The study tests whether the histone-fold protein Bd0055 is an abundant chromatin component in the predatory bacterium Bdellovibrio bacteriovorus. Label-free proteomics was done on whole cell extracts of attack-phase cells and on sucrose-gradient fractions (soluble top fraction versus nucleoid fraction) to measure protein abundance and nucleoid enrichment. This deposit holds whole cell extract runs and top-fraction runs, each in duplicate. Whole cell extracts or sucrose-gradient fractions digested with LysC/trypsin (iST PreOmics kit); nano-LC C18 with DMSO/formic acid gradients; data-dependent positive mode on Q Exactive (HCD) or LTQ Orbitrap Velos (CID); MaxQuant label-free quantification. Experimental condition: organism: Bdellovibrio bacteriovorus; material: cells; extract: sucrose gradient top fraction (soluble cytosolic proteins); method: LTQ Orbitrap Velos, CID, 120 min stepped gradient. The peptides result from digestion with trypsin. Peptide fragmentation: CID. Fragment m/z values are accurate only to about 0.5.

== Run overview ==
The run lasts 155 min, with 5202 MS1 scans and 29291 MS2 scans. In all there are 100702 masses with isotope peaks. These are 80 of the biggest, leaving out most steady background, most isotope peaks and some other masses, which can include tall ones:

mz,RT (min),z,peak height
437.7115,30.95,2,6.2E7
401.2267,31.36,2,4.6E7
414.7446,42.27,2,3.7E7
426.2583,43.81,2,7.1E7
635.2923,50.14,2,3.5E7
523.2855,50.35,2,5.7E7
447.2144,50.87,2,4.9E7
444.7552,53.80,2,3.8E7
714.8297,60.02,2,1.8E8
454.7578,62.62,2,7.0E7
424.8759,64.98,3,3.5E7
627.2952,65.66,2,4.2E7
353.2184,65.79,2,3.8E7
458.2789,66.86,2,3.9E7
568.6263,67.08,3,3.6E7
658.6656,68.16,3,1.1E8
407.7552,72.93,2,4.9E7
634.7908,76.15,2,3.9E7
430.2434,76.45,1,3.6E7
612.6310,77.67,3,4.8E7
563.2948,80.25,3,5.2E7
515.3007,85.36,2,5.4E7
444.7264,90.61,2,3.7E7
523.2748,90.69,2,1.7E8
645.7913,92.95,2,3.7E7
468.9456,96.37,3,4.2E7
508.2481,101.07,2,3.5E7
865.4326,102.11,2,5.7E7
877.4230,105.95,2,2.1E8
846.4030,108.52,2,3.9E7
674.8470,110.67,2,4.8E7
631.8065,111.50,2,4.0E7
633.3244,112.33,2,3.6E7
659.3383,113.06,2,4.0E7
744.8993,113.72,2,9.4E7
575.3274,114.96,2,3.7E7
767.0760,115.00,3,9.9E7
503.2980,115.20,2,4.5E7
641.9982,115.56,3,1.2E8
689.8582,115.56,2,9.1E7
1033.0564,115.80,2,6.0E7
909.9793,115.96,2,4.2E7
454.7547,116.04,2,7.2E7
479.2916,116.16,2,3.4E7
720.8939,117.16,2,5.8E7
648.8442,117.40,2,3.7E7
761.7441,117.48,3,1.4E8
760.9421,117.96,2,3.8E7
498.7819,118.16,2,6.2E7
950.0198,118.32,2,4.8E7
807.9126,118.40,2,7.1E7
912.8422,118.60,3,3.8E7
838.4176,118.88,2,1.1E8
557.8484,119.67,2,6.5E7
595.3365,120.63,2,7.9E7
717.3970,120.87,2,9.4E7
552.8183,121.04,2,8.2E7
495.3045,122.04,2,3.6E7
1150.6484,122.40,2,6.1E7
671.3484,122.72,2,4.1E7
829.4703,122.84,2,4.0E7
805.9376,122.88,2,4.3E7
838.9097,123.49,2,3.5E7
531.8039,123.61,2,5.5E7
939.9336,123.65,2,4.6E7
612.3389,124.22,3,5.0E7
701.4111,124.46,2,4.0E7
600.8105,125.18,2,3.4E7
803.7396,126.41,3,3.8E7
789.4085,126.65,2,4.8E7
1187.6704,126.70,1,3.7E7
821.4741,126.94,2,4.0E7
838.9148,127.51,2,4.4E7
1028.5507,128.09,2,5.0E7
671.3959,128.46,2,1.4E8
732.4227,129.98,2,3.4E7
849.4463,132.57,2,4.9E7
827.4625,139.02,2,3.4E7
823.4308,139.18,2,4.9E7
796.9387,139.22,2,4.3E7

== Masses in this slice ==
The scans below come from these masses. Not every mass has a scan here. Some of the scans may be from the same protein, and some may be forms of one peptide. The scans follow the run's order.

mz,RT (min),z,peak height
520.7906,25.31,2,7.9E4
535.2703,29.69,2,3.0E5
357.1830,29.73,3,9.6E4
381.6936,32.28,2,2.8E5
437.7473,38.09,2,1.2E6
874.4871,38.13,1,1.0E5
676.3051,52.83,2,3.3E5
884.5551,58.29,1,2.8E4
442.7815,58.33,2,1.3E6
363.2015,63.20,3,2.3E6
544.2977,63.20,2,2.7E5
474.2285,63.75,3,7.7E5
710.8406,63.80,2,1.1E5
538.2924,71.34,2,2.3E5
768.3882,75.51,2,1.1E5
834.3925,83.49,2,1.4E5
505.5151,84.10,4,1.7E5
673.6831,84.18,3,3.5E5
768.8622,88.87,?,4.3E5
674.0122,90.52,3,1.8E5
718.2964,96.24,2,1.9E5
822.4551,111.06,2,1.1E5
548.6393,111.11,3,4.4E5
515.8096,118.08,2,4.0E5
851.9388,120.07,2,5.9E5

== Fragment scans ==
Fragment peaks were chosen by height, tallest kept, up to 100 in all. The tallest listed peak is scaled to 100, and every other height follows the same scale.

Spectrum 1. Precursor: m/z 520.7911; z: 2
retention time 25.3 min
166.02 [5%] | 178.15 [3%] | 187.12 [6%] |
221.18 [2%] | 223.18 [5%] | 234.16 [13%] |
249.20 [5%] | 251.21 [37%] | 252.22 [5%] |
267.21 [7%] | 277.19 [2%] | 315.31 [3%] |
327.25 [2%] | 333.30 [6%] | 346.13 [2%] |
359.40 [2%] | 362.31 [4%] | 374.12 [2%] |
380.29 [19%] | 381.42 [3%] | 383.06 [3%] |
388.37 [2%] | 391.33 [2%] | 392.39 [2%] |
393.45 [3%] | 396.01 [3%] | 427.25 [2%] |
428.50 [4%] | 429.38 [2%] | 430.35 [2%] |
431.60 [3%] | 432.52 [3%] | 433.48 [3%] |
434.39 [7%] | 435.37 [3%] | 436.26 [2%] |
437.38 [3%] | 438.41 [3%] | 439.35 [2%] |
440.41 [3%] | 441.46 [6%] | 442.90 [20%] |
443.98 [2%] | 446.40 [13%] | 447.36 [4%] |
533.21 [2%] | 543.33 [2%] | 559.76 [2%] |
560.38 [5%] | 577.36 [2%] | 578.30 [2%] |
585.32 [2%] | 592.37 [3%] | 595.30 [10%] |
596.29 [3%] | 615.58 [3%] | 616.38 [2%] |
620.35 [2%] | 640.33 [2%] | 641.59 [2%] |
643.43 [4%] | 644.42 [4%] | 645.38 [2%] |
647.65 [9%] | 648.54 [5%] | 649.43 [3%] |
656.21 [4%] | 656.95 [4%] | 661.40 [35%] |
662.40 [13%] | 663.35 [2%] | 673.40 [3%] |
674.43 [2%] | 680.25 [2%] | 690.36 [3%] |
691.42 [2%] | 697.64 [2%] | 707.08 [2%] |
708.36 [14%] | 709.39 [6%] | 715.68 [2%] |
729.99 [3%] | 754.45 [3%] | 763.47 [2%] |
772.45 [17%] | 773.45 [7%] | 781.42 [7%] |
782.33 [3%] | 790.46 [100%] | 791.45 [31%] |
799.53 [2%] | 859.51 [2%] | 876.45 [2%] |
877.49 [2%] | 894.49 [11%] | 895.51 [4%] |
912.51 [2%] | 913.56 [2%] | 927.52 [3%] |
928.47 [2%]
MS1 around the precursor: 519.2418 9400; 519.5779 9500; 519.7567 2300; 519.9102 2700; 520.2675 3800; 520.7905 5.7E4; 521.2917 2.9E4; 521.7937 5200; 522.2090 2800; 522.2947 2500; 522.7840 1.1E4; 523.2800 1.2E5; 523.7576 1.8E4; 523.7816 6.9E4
First choice: not identified

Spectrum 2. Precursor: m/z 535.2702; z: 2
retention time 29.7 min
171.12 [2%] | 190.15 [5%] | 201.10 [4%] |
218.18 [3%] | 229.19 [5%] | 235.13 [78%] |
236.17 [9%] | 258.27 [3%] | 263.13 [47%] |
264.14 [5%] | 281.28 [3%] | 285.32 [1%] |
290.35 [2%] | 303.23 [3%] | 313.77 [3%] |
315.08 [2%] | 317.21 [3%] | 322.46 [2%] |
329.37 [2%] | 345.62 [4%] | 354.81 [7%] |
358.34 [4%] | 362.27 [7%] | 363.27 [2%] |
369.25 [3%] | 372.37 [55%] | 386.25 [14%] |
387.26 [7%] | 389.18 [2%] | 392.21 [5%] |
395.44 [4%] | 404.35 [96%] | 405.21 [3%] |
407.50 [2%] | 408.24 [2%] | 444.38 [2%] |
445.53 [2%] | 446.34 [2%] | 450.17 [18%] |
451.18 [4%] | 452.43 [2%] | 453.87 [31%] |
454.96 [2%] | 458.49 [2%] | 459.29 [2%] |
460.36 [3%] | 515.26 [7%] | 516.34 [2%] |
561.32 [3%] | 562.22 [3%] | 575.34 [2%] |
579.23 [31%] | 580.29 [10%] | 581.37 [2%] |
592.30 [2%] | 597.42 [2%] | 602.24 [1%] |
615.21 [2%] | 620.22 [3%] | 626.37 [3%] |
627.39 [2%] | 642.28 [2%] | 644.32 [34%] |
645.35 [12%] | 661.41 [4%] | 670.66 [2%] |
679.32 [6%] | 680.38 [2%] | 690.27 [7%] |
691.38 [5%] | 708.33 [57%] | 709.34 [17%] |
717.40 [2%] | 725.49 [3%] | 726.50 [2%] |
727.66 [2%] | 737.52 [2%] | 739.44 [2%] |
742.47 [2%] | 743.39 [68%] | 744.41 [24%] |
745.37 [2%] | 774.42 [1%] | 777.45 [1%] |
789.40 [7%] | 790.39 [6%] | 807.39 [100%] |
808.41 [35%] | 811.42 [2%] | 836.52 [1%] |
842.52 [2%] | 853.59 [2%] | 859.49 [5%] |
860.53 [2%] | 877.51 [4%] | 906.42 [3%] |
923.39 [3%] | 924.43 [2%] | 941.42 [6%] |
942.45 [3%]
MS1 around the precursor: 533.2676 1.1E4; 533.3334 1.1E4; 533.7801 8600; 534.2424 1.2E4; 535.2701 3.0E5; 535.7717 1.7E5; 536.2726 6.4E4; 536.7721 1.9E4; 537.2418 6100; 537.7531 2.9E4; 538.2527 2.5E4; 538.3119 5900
First choice: YVVEEM[+15.9949]RK - almost certain
From: Phosphoglucosamine mutase (glmM, Q6MLS4)
Explained peaks:
303.23 → y_2
450.17 → y_3
579.23 → y_4
708.33 → y_5
807.39 → y_6
404.35 → y_6++
453.87 → y_7++
263.13 → b_2
362.27 → b_3
620.22 → b_5
923.39 → b_7
561.32 → y_4-H2O
690.27 → y_5-H2O
789.40 → y_6-H2O
235.13 → a_2
363.27 → b_3 iso1
451.18 → y_3 iso1
580.29 → y_4 iso1
709.34 → y_5 iso1
808.41 → y_6 iso1
924.43 → b_7 iso1

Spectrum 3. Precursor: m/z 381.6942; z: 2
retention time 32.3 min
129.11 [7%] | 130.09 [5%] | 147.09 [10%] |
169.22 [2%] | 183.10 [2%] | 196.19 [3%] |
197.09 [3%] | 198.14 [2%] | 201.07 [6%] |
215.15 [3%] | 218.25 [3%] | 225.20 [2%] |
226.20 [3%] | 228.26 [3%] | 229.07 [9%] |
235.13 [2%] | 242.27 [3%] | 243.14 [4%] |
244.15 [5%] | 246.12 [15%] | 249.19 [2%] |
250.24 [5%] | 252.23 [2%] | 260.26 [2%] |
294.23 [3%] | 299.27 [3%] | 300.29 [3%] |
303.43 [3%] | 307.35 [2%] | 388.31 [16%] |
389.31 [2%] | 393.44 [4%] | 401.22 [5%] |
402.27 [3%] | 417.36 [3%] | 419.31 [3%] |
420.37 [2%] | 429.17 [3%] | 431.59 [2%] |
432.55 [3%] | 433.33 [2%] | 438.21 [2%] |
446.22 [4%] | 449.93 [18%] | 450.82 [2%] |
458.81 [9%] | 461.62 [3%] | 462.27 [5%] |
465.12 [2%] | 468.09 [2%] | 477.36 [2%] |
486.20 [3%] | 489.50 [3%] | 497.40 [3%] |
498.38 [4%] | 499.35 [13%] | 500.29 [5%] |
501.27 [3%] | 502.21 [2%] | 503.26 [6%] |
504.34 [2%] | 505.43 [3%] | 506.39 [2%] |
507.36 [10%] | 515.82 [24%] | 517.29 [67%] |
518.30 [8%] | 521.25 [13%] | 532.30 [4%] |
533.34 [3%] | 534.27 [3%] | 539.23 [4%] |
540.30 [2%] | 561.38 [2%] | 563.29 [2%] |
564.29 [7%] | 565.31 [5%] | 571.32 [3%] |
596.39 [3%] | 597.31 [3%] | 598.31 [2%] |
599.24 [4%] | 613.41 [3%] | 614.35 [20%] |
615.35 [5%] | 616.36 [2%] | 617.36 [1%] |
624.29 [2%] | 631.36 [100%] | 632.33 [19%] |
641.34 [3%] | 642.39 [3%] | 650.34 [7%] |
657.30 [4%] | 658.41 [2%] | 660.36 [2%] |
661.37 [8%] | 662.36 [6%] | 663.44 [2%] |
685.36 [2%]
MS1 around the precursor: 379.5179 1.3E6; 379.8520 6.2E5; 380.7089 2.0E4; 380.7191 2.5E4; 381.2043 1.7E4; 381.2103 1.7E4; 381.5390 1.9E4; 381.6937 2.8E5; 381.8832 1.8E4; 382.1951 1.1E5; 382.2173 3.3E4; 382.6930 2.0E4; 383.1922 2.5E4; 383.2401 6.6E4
First choice: MNEAGIK - highly likely
From: Phosphoglucosamine mutase (glmM, Q6MLS4)
Explained peaks:
147.09 → y_1
388.31 → y_4
517.29 → y_5
631.36 → y_6
246.12 → b_2
446.22 → b_4
503.26 → b_5
129.11 → y_1-H2O
243.14 → y_2-NH3
299.27 → y_3-H2O
499.35 → y_5-H2O
614.35 → y_6-NH3
229.07 → b_2-NH3
429.17 → b_4-NH3
486.20 → b_5-NH3
599.24 → b_6-NH3
389.31 → y_4 iso1
504.34 → b_5 iso1
518.30 → y_5 iso1
615.35 → y_6-NH3 iso1
632.33 → y_6 iso1

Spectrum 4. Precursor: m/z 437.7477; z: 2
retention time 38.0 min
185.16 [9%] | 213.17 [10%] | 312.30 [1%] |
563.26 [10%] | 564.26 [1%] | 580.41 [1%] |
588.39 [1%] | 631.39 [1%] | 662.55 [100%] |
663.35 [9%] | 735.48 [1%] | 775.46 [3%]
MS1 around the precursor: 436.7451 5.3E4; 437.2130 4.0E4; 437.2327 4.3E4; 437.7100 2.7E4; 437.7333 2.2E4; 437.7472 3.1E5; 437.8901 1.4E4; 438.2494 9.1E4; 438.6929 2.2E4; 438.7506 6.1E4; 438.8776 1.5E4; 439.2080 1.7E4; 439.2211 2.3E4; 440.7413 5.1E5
First choice: VLVEGTEK - highly likely
From: Phosphoglucosamine mutase (glmM, Q6MLS4)
Explained peaks:
563.26 → y_5
662.55 → y_6
775.46 → y_7
213.17 → b_2
312.30 → b_3
185.16 → a_2
564.26 → y_5 iso1

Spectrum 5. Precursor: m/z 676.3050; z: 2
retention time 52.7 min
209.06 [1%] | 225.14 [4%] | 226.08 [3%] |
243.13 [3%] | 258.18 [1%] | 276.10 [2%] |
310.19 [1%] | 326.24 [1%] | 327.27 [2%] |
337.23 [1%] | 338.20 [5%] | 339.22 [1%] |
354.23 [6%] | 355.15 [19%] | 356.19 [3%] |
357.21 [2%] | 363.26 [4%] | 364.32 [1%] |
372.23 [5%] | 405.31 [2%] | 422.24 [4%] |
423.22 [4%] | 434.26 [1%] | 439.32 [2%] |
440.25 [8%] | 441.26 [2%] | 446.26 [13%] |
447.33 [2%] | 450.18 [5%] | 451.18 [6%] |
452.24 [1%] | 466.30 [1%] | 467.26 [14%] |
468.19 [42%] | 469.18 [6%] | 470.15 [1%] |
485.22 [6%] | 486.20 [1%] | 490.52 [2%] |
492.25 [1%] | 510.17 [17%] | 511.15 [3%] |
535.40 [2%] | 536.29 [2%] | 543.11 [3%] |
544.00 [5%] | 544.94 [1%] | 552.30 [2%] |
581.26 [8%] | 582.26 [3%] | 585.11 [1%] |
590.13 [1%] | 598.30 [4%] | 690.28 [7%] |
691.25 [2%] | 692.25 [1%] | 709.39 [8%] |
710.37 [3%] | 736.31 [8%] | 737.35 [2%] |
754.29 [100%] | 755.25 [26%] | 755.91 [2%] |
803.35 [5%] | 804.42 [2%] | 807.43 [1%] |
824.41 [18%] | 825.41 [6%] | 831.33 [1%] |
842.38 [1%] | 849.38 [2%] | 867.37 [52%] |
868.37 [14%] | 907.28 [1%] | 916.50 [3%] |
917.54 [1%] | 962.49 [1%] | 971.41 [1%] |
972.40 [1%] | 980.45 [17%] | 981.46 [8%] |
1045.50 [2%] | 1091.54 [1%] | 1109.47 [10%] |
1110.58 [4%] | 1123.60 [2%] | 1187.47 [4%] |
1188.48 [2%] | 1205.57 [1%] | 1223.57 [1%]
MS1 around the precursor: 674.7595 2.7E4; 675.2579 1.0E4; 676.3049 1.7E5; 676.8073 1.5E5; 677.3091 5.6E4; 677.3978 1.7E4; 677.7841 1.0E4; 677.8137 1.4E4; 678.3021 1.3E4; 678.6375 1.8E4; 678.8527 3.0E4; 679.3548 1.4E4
First choice: QNELIEDM[+15.9949]SEK - almost certain
From: Adventurous gliding motility protein R (B9G79_11415, A0A1Z3N9N5)
Explained peaks:
363.26 → y_3
510.17 → y_4
754.29 → y_6
867.37 → y_7
980.45 → y_8
1109.47 → y_9
243.13 → b_2
372.23 → b_3
485.22 → b_4
598.30 → b_5
736.31 → y_6-H2O
849.38 → y_7-H2O
225.14 → b_2-H2O
354.23 → b_3-H2O
355.15 → b_3-NH3
467.26 → b_4-H2O
468.19 → b_4-NH3
581.26 → b_5-NH3
709.39 → b_6-H2O
824.41 → b_7-H2O
1187.47 → b_10-H2O
356.19 → b_3-NH3 iso1
364.32 → y_3 iso1
469.18 → b_4-NH3 iso1
486.20 → b_4 iso1
511.15 → y_4 iso1
582.26 → b_5-NH3 iso1
755.25 → y_6 iso1
868.37 → y_7 iso1
981.46 → y_8 iso1
1110.58 → y_9 iso1

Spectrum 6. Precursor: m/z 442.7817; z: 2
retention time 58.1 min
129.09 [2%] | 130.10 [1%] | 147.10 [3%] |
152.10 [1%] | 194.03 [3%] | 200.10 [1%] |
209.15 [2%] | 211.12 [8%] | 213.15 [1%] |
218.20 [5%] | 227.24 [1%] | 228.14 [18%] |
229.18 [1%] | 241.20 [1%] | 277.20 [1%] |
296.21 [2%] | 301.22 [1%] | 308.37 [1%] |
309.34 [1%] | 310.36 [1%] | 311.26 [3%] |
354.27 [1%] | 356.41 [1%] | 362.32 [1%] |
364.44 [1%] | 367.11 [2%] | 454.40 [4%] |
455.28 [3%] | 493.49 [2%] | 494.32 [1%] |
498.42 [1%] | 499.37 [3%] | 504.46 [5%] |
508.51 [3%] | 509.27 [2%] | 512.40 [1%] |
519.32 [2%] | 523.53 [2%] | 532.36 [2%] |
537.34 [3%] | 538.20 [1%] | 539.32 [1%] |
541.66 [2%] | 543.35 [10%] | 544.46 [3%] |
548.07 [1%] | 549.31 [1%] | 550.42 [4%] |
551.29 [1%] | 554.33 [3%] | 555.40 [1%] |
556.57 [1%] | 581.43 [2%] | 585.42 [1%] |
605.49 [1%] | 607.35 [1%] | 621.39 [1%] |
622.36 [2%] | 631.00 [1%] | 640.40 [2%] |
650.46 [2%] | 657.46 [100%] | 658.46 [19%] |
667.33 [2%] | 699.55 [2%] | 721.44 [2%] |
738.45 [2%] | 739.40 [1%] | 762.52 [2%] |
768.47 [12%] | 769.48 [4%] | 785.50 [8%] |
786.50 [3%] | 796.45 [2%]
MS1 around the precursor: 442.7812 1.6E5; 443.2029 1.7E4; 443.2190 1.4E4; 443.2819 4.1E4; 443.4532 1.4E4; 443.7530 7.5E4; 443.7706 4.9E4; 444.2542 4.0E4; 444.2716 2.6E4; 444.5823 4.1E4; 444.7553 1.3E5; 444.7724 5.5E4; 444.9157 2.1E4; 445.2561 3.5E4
First choice: VQNLVLAK - almost certain
From: Adventurous gliding motility protein R (B9G79_11415, A0A1Z3N9N5)
Explained peaks:
147.10 → y_1
218.20 → y_2
543.35 → y_5
657.46 → y_6
785.50 → y_7
228.14 → b_2
455.28 → b_4
554.33 → b_5
738.45 → b_7
768.47 → y_7-NH3
211.12 → b_2-NH3
537.34 → b_5-NH3
538.20 → b_5-NH3 iso1
544.46 → y_5 iso1
555.40 → b_5 iso1
658.46 → y_6 iso1
739.40 → b_7 iso1
769.48 → y_7-NH3 iso1
786.50 → y_7 iso1

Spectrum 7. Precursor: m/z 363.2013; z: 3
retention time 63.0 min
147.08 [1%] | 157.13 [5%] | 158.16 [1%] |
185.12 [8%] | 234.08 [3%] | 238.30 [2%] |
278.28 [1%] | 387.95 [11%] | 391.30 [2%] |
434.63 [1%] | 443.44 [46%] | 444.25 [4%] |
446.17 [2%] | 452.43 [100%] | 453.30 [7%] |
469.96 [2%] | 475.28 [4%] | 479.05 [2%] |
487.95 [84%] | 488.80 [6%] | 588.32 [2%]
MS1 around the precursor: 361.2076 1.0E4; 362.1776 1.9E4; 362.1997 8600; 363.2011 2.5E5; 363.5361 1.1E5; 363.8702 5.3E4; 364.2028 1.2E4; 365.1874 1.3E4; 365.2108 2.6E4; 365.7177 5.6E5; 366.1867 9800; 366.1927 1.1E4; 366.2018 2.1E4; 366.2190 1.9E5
First choice: LAESVLHYR - almost certain
From: Phosphoglucosamine mutase (glmM, Q6MLS4)
Explained peaks:
475.28 → y_3
238.30 → y_3++
588.32 → y_4
387.95 → y_6++
452.43 → y_7++
487.95 → y_8++
185.12 → b_2
443.44 → y_7-H2O++

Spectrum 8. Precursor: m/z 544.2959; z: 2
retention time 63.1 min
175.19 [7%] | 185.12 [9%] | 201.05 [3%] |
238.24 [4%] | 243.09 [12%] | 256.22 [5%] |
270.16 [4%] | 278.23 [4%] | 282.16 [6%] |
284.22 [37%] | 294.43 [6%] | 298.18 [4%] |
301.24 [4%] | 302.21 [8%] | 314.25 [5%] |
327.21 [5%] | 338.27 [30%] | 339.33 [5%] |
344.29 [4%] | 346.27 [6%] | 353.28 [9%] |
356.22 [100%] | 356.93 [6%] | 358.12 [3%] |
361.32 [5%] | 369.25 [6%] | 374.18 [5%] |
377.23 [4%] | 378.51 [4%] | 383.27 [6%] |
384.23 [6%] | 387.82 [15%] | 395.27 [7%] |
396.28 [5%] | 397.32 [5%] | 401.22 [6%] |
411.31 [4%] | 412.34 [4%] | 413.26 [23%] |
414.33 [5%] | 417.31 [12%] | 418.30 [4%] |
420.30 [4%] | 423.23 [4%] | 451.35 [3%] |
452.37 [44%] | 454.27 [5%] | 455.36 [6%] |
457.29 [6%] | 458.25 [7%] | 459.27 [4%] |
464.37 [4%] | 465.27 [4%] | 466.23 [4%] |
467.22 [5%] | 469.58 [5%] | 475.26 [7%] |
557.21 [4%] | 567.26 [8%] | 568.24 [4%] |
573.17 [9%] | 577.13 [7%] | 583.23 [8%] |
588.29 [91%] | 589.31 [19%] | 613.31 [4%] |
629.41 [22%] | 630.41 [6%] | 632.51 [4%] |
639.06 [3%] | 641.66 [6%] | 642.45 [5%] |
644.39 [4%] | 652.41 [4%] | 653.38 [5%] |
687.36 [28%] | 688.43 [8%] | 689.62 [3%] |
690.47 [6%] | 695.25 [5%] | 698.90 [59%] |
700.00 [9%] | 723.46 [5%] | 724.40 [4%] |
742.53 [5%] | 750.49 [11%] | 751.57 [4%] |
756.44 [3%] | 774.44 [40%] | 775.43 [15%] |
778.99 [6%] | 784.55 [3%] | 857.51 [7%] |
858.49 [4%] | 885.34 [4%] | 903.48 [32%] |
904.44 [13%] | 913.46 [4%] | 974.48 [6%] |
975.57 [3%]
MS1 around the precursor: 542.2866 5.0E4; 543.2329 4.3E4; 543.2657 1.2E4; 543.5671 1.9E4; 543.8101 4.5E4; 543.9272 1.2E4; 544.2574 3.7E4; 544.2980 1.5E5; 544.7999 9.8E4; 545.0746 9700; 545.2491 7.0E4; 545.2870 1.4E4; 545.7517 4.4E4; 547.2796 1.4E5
Same neutral mass as scan 7, in a different charge state and at about the same time. Shared peaks include that scan's b_2, y_3, y_4, y_6++ and y_7++.
First choice: LAESVLHYR - almost certain
From: Phosphoglucosamine mutase (glmM, Q6MLS4)
Explained peaks:
175.19 → y_1
338.27 → y_2
475.26 → y_3
588.29 → y_4
687.36 → y_5
774.44 → y_6
387.82 → y_6++
903.48 → y_7
452.37 → y_7++
974.48 → y_8
185.12 → b_2
314.25 → b_3
401.22 → b_4
613.31 → b_6
750.49 → b_7
913.46 → b_8
458.25 → y_3-NH3
756.44 → y_6-H2O
383.27 → b_4-H2O
589.31 → y_4 iso1
688.43 → y_5 iso1
751.57 → b_7 iso1
775.43 → y_6 iso1
904.44 → y_7 iso1
975.57 → y_8 iso1

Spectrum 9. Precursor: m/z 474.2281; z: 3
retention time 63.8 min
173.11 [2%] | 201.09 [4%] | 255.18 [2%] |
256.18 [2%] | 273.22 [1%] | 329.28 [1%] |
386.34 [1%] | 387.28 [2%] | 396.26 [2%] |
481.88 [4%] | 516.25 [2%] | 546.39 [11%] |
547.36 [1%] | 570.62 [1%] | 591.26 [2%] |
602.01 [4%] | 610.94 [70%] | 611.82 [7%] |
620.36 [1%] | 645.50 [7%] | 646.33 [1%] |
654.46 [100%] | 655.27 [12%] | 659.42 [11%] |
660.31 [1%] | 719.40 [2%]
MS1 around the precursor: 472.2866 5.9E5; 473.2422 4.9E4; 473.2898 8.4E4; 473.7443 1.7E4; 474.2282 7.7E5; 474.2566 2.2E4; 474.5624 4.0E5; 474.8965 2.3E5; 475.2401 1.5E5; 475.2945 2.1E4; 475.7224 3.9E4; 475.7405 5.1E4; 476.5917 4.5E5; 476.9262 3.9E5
First choice: ISEEMEREIER - highly likely
From: Phosphoglucosamine mutase (glmM, Q6MLS4)
Explained peaks:
546.39 → y_4
481.88 → y_7++
610.94 → y_9++
654.46 → y_10++
201.09 → b_2
719.40 → b_6
602.01 → y_9-H2O++
645.50 → y_10-H2O++
547.36 → y_4 iso1

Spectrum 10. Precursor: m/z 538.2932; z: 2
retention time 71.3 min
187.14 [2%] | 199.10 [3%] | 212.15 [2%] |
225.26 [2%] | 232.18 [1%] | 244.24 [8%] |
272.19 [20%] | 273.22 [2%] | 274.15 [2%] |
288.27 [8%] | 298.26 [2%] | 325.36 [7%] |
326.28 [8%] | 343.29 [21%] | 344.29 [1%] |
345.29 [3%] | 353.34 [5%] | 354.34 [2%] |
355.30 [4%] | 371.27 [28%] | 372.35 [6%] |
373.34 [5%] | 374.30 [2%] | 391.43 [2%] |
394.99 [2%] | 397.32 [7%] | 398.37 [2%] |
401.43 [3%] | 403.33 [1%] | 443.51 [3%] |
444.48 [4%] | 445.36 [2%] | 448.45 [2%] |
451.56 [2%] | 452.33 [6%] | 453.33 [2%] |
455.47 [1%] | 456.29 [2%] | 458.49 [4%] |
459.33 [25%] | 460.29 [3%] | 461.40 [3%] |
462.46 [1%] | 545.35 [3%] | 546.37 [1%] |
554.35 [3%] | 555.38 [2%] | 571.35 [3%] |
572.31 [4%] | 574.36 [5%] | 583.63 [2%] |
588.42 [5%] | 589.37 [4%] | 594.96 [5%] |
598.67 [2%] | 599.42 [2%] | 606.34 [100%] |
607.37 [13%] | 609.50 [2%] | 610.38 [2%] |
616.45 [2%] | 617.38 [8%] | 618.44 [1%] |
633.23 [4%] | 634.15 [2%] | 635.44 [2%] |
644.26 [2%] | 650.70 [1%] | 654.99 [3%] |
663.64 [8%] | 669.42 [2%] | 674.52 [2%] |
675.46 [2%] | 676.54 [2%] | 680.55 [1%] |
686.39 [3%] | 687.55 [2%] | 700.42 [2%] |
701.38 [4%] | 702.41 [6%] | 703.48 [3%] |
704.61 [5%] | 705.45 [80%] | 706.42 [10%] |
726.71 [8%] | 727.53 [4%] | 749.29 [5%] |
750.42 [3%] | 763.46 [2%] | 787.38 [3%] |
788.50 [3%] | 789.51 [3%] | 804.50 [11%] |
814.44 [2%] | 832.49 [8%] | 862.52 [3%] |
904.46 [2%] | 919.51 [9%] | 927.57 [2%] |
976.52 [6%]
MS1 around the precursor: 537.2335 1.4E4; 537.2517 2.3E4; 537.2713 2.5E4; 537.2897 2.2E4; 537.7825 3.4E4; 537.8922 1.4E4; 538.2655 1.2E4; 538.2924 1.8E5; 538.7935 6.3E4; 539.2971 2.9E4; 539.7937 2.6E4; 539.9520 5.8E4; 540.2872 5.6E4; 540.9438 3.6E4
First choice: VGDVVFSQPK - almost certain
From: MOSC domain-containing protein (Bd2347, Q6MKP1)
Explained peaks:
459.33 → y_4
606.34 → y_5
705.45 → y_6
804.50 → y_7
919.51 → y_8
976.52 → y_9
272.19 → b_3
371.27 → b_4
617.38 → b_6
832.49 → b_8
355.30 → y_3-NH3
588.42 → y_5-H2O
452.33 → b_5-H2O
686.39 → b_7-H2O
814.44 → b_8-H2O
343.29 → a_4
244.24 → y_2 or a_3
453.33 → b_5-H2O iso1
607.37 → y_5 iso1
618.44 → b_6 iso1
706.42 → y_6 iso1

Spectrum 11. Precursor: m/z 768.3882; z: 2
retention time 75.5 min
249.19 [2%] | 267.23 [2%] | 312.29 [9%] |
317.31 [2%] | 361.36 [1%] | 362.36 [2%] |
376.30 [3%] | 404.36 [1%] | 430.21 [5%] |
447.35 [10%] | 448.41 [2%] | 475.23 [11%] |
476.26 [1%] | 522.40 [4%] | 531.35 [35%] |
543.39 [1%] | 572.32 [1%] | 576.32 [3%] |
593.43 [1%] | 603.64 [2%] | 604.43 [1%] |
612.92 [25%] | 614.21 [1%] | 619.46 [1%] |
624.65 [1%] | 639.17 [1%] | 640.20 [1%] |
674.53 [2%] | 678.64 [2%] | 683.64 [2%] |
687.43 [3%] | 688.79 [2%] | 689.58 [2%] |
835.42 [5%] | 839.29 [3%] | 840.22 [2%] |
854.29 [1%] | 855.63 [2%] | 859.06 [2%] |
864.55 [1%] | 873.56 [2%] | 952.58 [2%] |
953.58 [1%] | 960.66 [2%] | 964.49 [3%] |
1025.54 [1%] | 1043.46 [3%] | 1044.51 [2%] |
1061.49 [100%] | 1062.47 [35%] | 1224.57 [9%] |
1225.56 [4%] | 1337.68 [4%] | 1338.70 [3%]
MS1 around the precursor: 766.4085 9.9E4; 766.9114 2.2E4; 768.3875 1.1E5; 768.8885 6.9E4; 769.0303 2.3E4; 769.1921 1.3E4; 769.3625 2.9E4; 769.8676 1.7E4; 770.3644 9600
First choice: VVLYPEATSTNGER - almost certain
From: Acyltransferase (Bd0348, Q6MQV6)
Explained peaks:
576.32 → y_5
835.42 → y_8
964.49 → y_9
1061.49 → y_10
531.35 → y_10++
1224.57 → y_11
612.92 → y_11++
1337.68 → y_12
312.29 → b_3
873.56 → b_8
1043.46 → y_10-H2O
522.40 → y_10-H2O++
447.35 → a_4
475.23 → y_4 or b_4
1062.47 → y_10 iso1
1225.56 → y_11 iso1
1338.70 → y_12 iso1

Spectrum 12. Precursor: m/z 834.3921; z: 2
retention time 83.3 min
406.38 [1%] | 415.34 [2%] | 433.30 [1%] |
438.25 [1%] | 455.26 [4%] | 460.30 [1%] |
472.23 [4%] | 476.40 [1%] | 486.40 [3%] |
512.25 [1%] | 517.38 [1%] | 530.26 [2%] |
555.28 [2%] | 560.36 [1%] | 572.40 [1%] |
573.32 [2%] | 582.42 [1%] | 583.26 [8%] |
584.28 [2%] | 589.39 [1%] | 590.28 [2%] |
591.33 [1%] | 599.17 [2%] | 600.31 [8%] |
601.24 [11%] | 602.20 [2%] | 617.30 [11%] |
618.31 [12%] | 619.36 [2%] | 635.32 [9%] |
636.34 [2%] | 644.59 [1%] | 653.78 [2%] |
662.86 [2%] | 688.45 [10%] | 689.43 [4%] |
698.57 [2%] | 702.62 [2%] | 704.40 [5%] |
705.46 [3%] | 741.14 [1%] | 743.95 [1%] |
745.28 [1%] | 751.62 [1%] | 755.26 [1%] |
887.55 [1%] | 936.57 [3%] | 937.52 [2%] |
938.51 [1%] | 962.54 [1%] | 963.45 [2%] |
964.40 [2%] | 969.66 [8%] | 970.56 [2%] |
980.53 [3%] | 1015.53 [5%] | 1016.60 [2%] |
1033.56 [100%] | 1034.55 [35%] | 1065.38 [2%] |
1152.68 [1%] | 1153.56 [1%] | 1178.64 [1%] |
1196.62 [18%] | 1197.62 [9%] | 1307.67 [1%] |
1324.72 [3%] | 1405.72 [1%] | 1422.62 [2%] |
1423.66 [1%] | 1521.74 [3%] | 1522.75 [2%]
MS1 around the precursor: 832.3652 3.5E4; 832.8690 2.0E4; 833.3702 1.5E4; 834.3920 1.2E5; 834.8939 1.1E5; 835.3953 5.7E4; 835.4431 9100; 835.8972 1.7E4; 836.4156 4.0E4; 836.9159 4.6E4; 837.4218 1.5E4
First choice: GTANQYPM[+15.9949]TPDMVVK - almost certain
From: Phosphoglucosamine mutase (glmM, Q6MLS4)
Explained peaks:
688.45 → y_6
936.57 → y_8
1033.56 → y_9
1196.62 → y_10
1324.72 → y_11
662.86 → y_11++
472.23 → b_5
635.32 → b_6
980.53 → b_9
1422.62 → b_13
1521.74 → b_14
1015.53 → y_9-H2O
455.26 → b_5-NH3
617.30 → b_6-H2O
618.31 → b_6-NH3
963.45 → b_9-NH3
704.40 → a_7
619.36 → b_6-NH3 iso1
636.34 → b_6 iso1
689.43 → y_6 iso1
964.40 → b_9-NH3 iso1
1034.55 → y_9 iso1
1197.62 → y_10 iso1
1423.66 → b_13 iso1
1522.75 → b_14 iso1

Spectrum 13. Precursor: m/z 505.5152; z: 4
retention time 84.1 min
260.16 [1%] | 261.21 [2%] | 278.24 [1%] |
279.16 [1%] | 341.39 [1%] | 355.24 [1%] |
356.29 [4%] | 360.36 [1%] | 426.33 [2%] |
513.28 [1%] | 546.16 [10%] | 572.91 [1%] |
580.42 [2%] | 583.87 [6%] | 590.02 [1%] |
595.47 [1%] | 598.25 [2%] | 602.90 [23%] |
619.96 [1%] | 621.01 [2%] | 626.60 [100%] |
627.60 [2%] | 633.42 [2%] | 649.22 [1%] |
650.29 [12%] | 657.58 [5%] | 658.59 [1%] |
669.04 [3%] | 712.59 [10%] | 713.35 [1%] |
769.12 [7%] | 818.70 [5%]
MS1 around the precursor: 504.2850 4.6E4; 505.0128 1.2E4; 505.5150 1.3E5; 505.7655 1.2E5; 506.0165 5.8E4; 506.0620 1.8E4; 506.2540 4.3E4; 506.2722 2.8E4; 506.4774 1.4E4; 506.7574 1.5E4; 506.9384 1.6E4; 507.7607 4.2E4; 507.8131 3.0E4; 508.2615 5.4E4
First choice: AAAGIVISASHNPFHDNGIK - almost certain
From: Phosphoglucosamine mutase (glmM, Q6MLS4)
Explained peaks:
633.42 → y_11++
712.59 → y_13++
769.12 → y_14++
818.70 → y_15++
583.87 → y_16+++
602.90 → y_17+++
626.60 → y_18+++
650.29 → y_19+++
356.29 → a_5
546.16 → y_5 or y_15+++

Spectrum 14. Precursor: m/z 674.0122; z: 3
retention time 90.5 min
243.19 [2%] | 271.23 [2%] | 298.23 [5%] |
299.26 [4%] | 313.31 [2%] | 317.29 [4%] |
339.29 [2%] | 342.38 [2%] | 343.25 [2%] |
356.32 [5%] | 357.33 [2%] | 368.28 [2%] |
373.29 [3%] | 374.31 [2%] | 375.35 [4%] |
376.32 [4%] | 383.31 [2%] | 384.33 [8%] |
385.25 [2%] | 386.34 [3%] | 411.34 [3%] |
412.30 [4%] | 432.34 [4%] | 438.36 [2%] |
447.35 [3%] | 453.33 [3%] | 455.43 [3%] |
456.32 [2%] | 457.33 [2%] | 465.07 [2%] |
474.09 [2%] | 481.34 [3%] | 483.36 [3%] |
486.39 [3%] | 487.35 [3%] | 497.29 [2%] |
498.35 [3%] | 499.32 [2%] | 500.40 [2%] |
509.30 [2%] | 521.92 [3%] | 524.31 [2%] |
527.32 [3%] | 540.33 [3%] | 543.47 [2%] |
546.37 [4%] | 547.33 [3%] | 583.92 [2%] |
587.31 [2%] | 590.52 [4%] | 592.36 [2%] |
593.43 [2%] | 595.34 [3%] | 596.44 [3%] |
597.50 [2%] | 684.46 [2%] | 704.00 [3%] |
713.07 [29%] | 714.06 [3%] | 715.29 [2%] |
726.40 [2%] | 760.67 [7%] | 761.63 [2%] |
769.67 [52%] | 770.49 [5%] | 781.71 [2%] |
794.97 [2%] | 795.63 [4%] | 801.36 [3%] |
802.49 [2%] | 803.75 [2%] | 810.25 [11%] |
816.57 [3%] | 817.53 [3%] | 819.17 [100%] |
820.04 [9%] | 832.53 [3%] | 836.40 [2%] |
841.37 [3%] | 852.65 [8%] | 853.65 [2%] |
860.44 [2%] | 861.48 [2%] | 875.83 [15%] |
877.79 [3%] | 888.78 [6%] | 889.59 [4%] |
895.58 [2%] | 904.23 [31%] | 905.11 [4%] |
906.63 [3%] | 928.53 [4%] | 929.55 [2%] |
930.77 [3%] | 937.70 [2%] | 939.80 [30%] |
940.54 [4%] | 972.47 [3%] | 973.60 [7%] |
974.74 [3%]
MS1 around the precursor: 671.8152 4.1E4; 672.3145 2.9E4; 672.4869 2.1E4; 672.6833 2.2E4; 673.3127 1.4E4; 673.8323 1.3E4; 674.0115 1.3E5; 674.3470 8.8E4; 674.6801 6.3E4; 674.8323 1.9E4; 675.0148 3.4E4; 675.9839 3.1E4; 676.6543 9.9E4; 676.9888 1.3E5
First choice: AAAGIVISASHNPFHDN[+0.9840]GIK - almost certain
From: Phosphoglucosamine mutase (glmM, Q6MLS4)
Explained peaks:
317.29 → y_3
432.34 → y_4
684.46 → y_6
713.07 → y_13++
769.67 → y_14++
819.17 → y_15++
875.83 → y_16++
904.23 → y_17++
939.80 → y_18++
271.23 → b_4
384.33 → b_5
483.36 → b_6
596.44 → b_7
810.25 → y_15-H2O++
385.25 → b_5 iso1

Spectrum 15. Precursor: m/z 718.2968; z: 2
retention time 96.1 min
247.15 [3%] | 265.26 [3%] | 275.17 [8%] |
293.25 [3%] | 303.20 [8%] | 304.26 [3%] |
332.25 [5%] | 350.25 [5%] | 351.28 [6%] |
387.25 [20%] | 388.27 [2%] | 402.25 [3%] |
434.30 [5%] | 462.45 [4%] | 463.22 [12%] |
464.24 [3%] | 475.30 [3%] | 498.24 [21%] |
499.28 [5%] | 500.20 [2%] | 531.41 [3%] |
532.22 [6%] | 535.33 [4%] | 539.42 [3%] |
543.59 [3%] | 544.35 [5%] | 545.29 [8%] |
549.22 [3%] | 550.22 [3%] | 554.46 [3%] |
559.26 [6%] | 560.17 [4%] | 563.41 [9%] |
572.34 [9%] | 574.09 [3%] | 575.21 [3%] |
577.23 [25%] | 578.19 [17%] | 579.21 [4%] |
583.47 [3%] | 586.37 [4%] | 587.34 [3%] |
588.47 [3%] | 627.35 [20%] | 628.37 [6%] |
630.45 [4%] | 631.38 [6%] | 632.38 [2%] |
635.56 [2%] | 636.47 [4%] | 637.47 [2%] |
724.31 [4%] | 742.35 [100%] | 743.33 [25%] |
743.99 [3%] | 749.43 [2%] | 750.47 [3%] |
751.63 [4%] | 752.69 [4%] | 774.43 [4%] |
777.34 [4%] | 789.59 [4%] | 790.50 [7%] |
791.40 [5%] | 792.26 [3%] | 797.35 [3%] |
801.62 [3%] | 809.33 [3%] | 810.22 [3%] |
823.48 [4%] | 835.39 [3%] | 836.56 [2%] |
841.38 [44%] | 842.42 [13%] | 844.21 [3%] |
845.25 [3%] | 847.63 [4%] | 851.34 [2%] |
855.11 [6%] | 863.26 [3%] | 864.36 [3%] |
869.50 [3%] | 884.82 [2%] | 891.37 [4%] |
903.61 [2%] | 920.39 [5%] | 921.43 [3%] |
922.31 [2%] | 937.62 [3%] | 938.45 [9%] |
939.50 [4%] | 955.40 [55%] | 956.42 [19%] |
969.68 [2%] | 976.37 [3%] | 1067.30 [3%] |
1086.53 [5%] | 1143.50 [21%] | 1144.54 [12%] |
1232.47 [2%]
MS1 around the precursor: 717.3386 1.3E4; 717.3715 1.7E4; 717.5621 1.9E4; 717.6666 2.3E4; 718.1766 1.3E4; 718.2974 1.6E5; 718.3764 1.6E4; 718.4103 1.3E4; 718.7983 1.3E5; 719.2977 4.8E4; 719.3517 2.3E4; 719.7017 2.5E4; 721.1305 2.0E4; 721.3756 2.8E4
First choice: EYGMNVDEFM[+15.9949]GK - almost certain
From: Adventurous gliding motility protein R (B9G79_11415, A0A1Z3N9N5)
Explained peaks:
351.28 → y_3
498.24 → y_4
627.35 → y_5
742.35 → y_6
841.38 → y_7
955.40 → y_8
1086.53 → y_9
1143.50 → y_10
572.34 → y_10++
350.25 → b_3
809.33 → b_7
1232.47 → b_10
724.31 → y_6-H2O
823.48 → y_7-H2O
563.41 → y_10-H2O++
275.17 → b_2-H2O
332.25 → b_3-H2O
463.22 → b_4-H2O
577.23 → b_5-H2O
920.39 → b_8-H2O
938.45 → b_8 or y_8-NH3
464.24 → b_4-H2O iso1
499.28 → y_4 iso1
628.37 → y_5 iso1
743.33 → y_6 iso1
842.42 → y_7 iso1
956.42 → y_8 iso1
1144.54 → y_10 iso1

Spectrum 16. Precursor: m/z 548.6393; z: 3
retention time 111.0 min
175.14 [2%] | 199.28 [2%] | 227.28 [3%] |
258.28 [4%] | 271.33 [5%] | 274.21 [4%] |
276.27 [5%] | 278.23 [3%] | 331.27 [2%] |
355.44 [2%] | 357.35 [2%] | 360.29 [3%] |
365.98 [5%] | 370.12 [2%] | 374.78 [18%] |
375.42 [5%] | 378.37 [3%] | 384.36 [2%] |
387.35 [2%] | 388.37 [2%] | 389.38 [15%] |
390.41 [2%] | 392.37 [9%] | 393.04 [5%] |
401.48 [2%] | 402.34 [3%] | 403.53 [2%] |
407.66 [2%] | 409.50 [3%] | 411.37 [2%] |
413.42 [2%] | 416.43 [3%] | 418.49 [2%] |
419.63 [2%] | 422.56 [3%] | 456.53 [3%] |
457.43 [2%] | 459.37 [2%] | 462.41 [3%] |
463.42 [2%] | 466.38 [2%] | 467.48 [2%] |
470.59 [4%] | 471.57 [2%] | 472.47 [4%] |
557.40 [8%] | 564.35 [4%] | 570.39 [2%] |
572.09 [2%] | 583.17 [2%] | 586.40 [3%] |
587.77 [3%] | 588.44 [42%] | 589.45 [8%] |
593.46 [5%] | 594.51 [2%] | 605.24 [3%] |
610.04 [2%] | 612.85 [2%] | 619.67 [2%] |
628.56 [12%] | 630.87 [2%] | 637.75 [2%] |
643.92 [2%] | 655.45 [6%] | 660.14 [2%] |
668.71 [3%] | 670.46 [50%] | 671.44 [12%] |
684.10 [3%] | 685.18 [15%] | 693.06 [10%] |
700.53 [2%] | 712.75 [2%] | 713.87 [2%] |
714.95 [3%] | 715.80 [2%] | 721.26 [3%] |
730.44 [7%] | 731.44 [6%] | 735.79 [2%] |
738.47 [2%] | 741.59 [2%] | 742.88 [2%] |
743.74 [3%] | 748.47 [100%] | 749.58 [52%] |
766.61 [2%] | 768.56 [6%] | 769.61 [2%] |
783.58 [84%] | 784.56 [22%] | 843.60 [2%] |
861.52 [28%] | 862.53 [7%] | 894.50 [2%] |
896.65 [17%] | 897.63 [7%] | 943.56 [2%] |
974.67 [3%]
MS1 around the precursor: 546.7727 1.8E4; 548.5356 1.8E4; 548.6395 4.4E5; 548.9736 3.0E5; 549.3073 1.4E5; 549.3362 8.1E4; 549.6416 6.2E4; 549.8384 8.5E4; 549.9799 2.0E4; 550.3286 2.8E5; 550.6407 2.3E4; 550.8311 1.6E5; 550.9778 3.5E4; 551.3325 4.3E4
First choice: KLDEALLLC[+57.0215]AQLEK - almost certain
From: Adventurous gliding motility protein R (B9G79_11415, A0A1Z3N9N5)
Explained peaks:
276.27 → y_2
389.38 → y_3
588.44 → y_5
748.47 → y_6
374.78 → y_6++
861.52 → y_7
974.67 → y_8
357.35 → b_3
557.40 → b_5
670.46 → b_6
783.58 → b_7
392.37 → b_7++
896.65 → b_8
628.56 → b_11++
685.18 → b_12++
258.28 → y_2-H2O
570.39 → y_5-H2O
730.44 → y_6-H2O
693.06 → y_12-H2O++
390.41 → y_3 iso1
589.45 → y_5 iso1
671.44 → b_6 iso1
784.56 → b_7 iso1
862.53 → y_7 iso1
897.63 → b_8 iso1

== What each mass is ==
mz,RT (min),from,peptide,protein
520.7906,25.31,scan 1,not assigned,-
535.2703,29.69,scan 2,YVVEEM[+15.9949]RK,glmM
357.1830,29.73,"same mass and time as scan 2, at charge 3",YVVEEM[+15.9949]RK,glmM
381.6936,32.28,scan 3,MNEAGIK,glmM
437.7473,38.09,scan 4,VLVEGTEK,glmM
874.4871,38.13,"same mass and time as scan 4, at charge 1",VLVEGTEK,glmM
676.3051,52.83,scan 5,QNELIEDM[+15.9949]SEK,Adventurous gliding motility protein R (A0A1Z3N9N5)
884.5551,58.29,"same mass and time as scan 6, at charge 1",VQNLVLAK,Adventurous gliding motility protein R (A0A1Z3N9N5)
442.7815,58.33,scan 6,VQNLVLAK,Adventurous gliding motility protein R (A0A1Z3N9N5)
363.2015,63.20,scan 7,LAESVLHYR,glmM
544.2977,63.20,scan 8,LAESVLHYR,glmM
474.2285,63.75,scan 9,ISEEMEREIER,glmM
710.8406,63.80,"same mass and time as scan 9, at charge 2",ISEEMEREIER,glmM
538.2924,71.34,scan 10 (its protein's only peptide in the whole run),VGDVVFSQPK,MOSC domain-containing protein (Q6MKP1) (rests on one peptide)
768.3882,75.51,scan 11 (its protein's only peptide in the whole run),VVLYPEATSTNGER,Acyltransferase (Q6MQV6) (rests on one peptide)
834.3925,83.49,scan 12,GTANQYPM[+15.9949]TPDMVVK,glmM
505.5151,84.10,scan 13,AAAGIVISASHNPFHDNGIK,glmM
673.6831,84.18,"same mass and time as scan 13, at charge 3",AAAGIVISASHNPFHDNGIK,glmM
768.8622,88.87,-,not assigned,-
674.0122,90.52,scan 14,AAAGIVISASHNPFHDN[+0.9840]GIK,glmM
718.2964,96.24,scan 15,EYGMNVDEFM[+15.9949]GK,Adventurous gliding motility protein R (A0A1Z3N9N5)
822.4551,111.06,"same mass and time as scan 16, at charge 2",KLDEALLLC[+57.0215]AQLEK,Adventurous gliding motility protein R (A0A1Z3N9N5)
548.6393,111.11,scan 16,KLDEALLLC[+57.0215]AQLEK,Adventurous gliding motility protein R (A0A1Z3N9N5)
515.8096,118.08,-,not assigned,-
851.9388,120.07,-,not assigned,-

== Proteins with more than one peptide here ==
- Scans 2, 3, 4, 7, 8, 9, 12, 13 and 14: 7 peptides of Phosphoglucosamine mutase (glmM, Q6MLS4). These scans cover residues 15-29, 100-119, 128-138, 235-243, 305-311, 321-328 and 431-438 of its 457 residues.
- Scans 5, 6, 15 and 16: 4 peptides of Adventurous gliding motility protein R (B9G79_11415, A0A1Z3N9N5). These scans cover residues 39-72 and 185-195 of its 236 residues.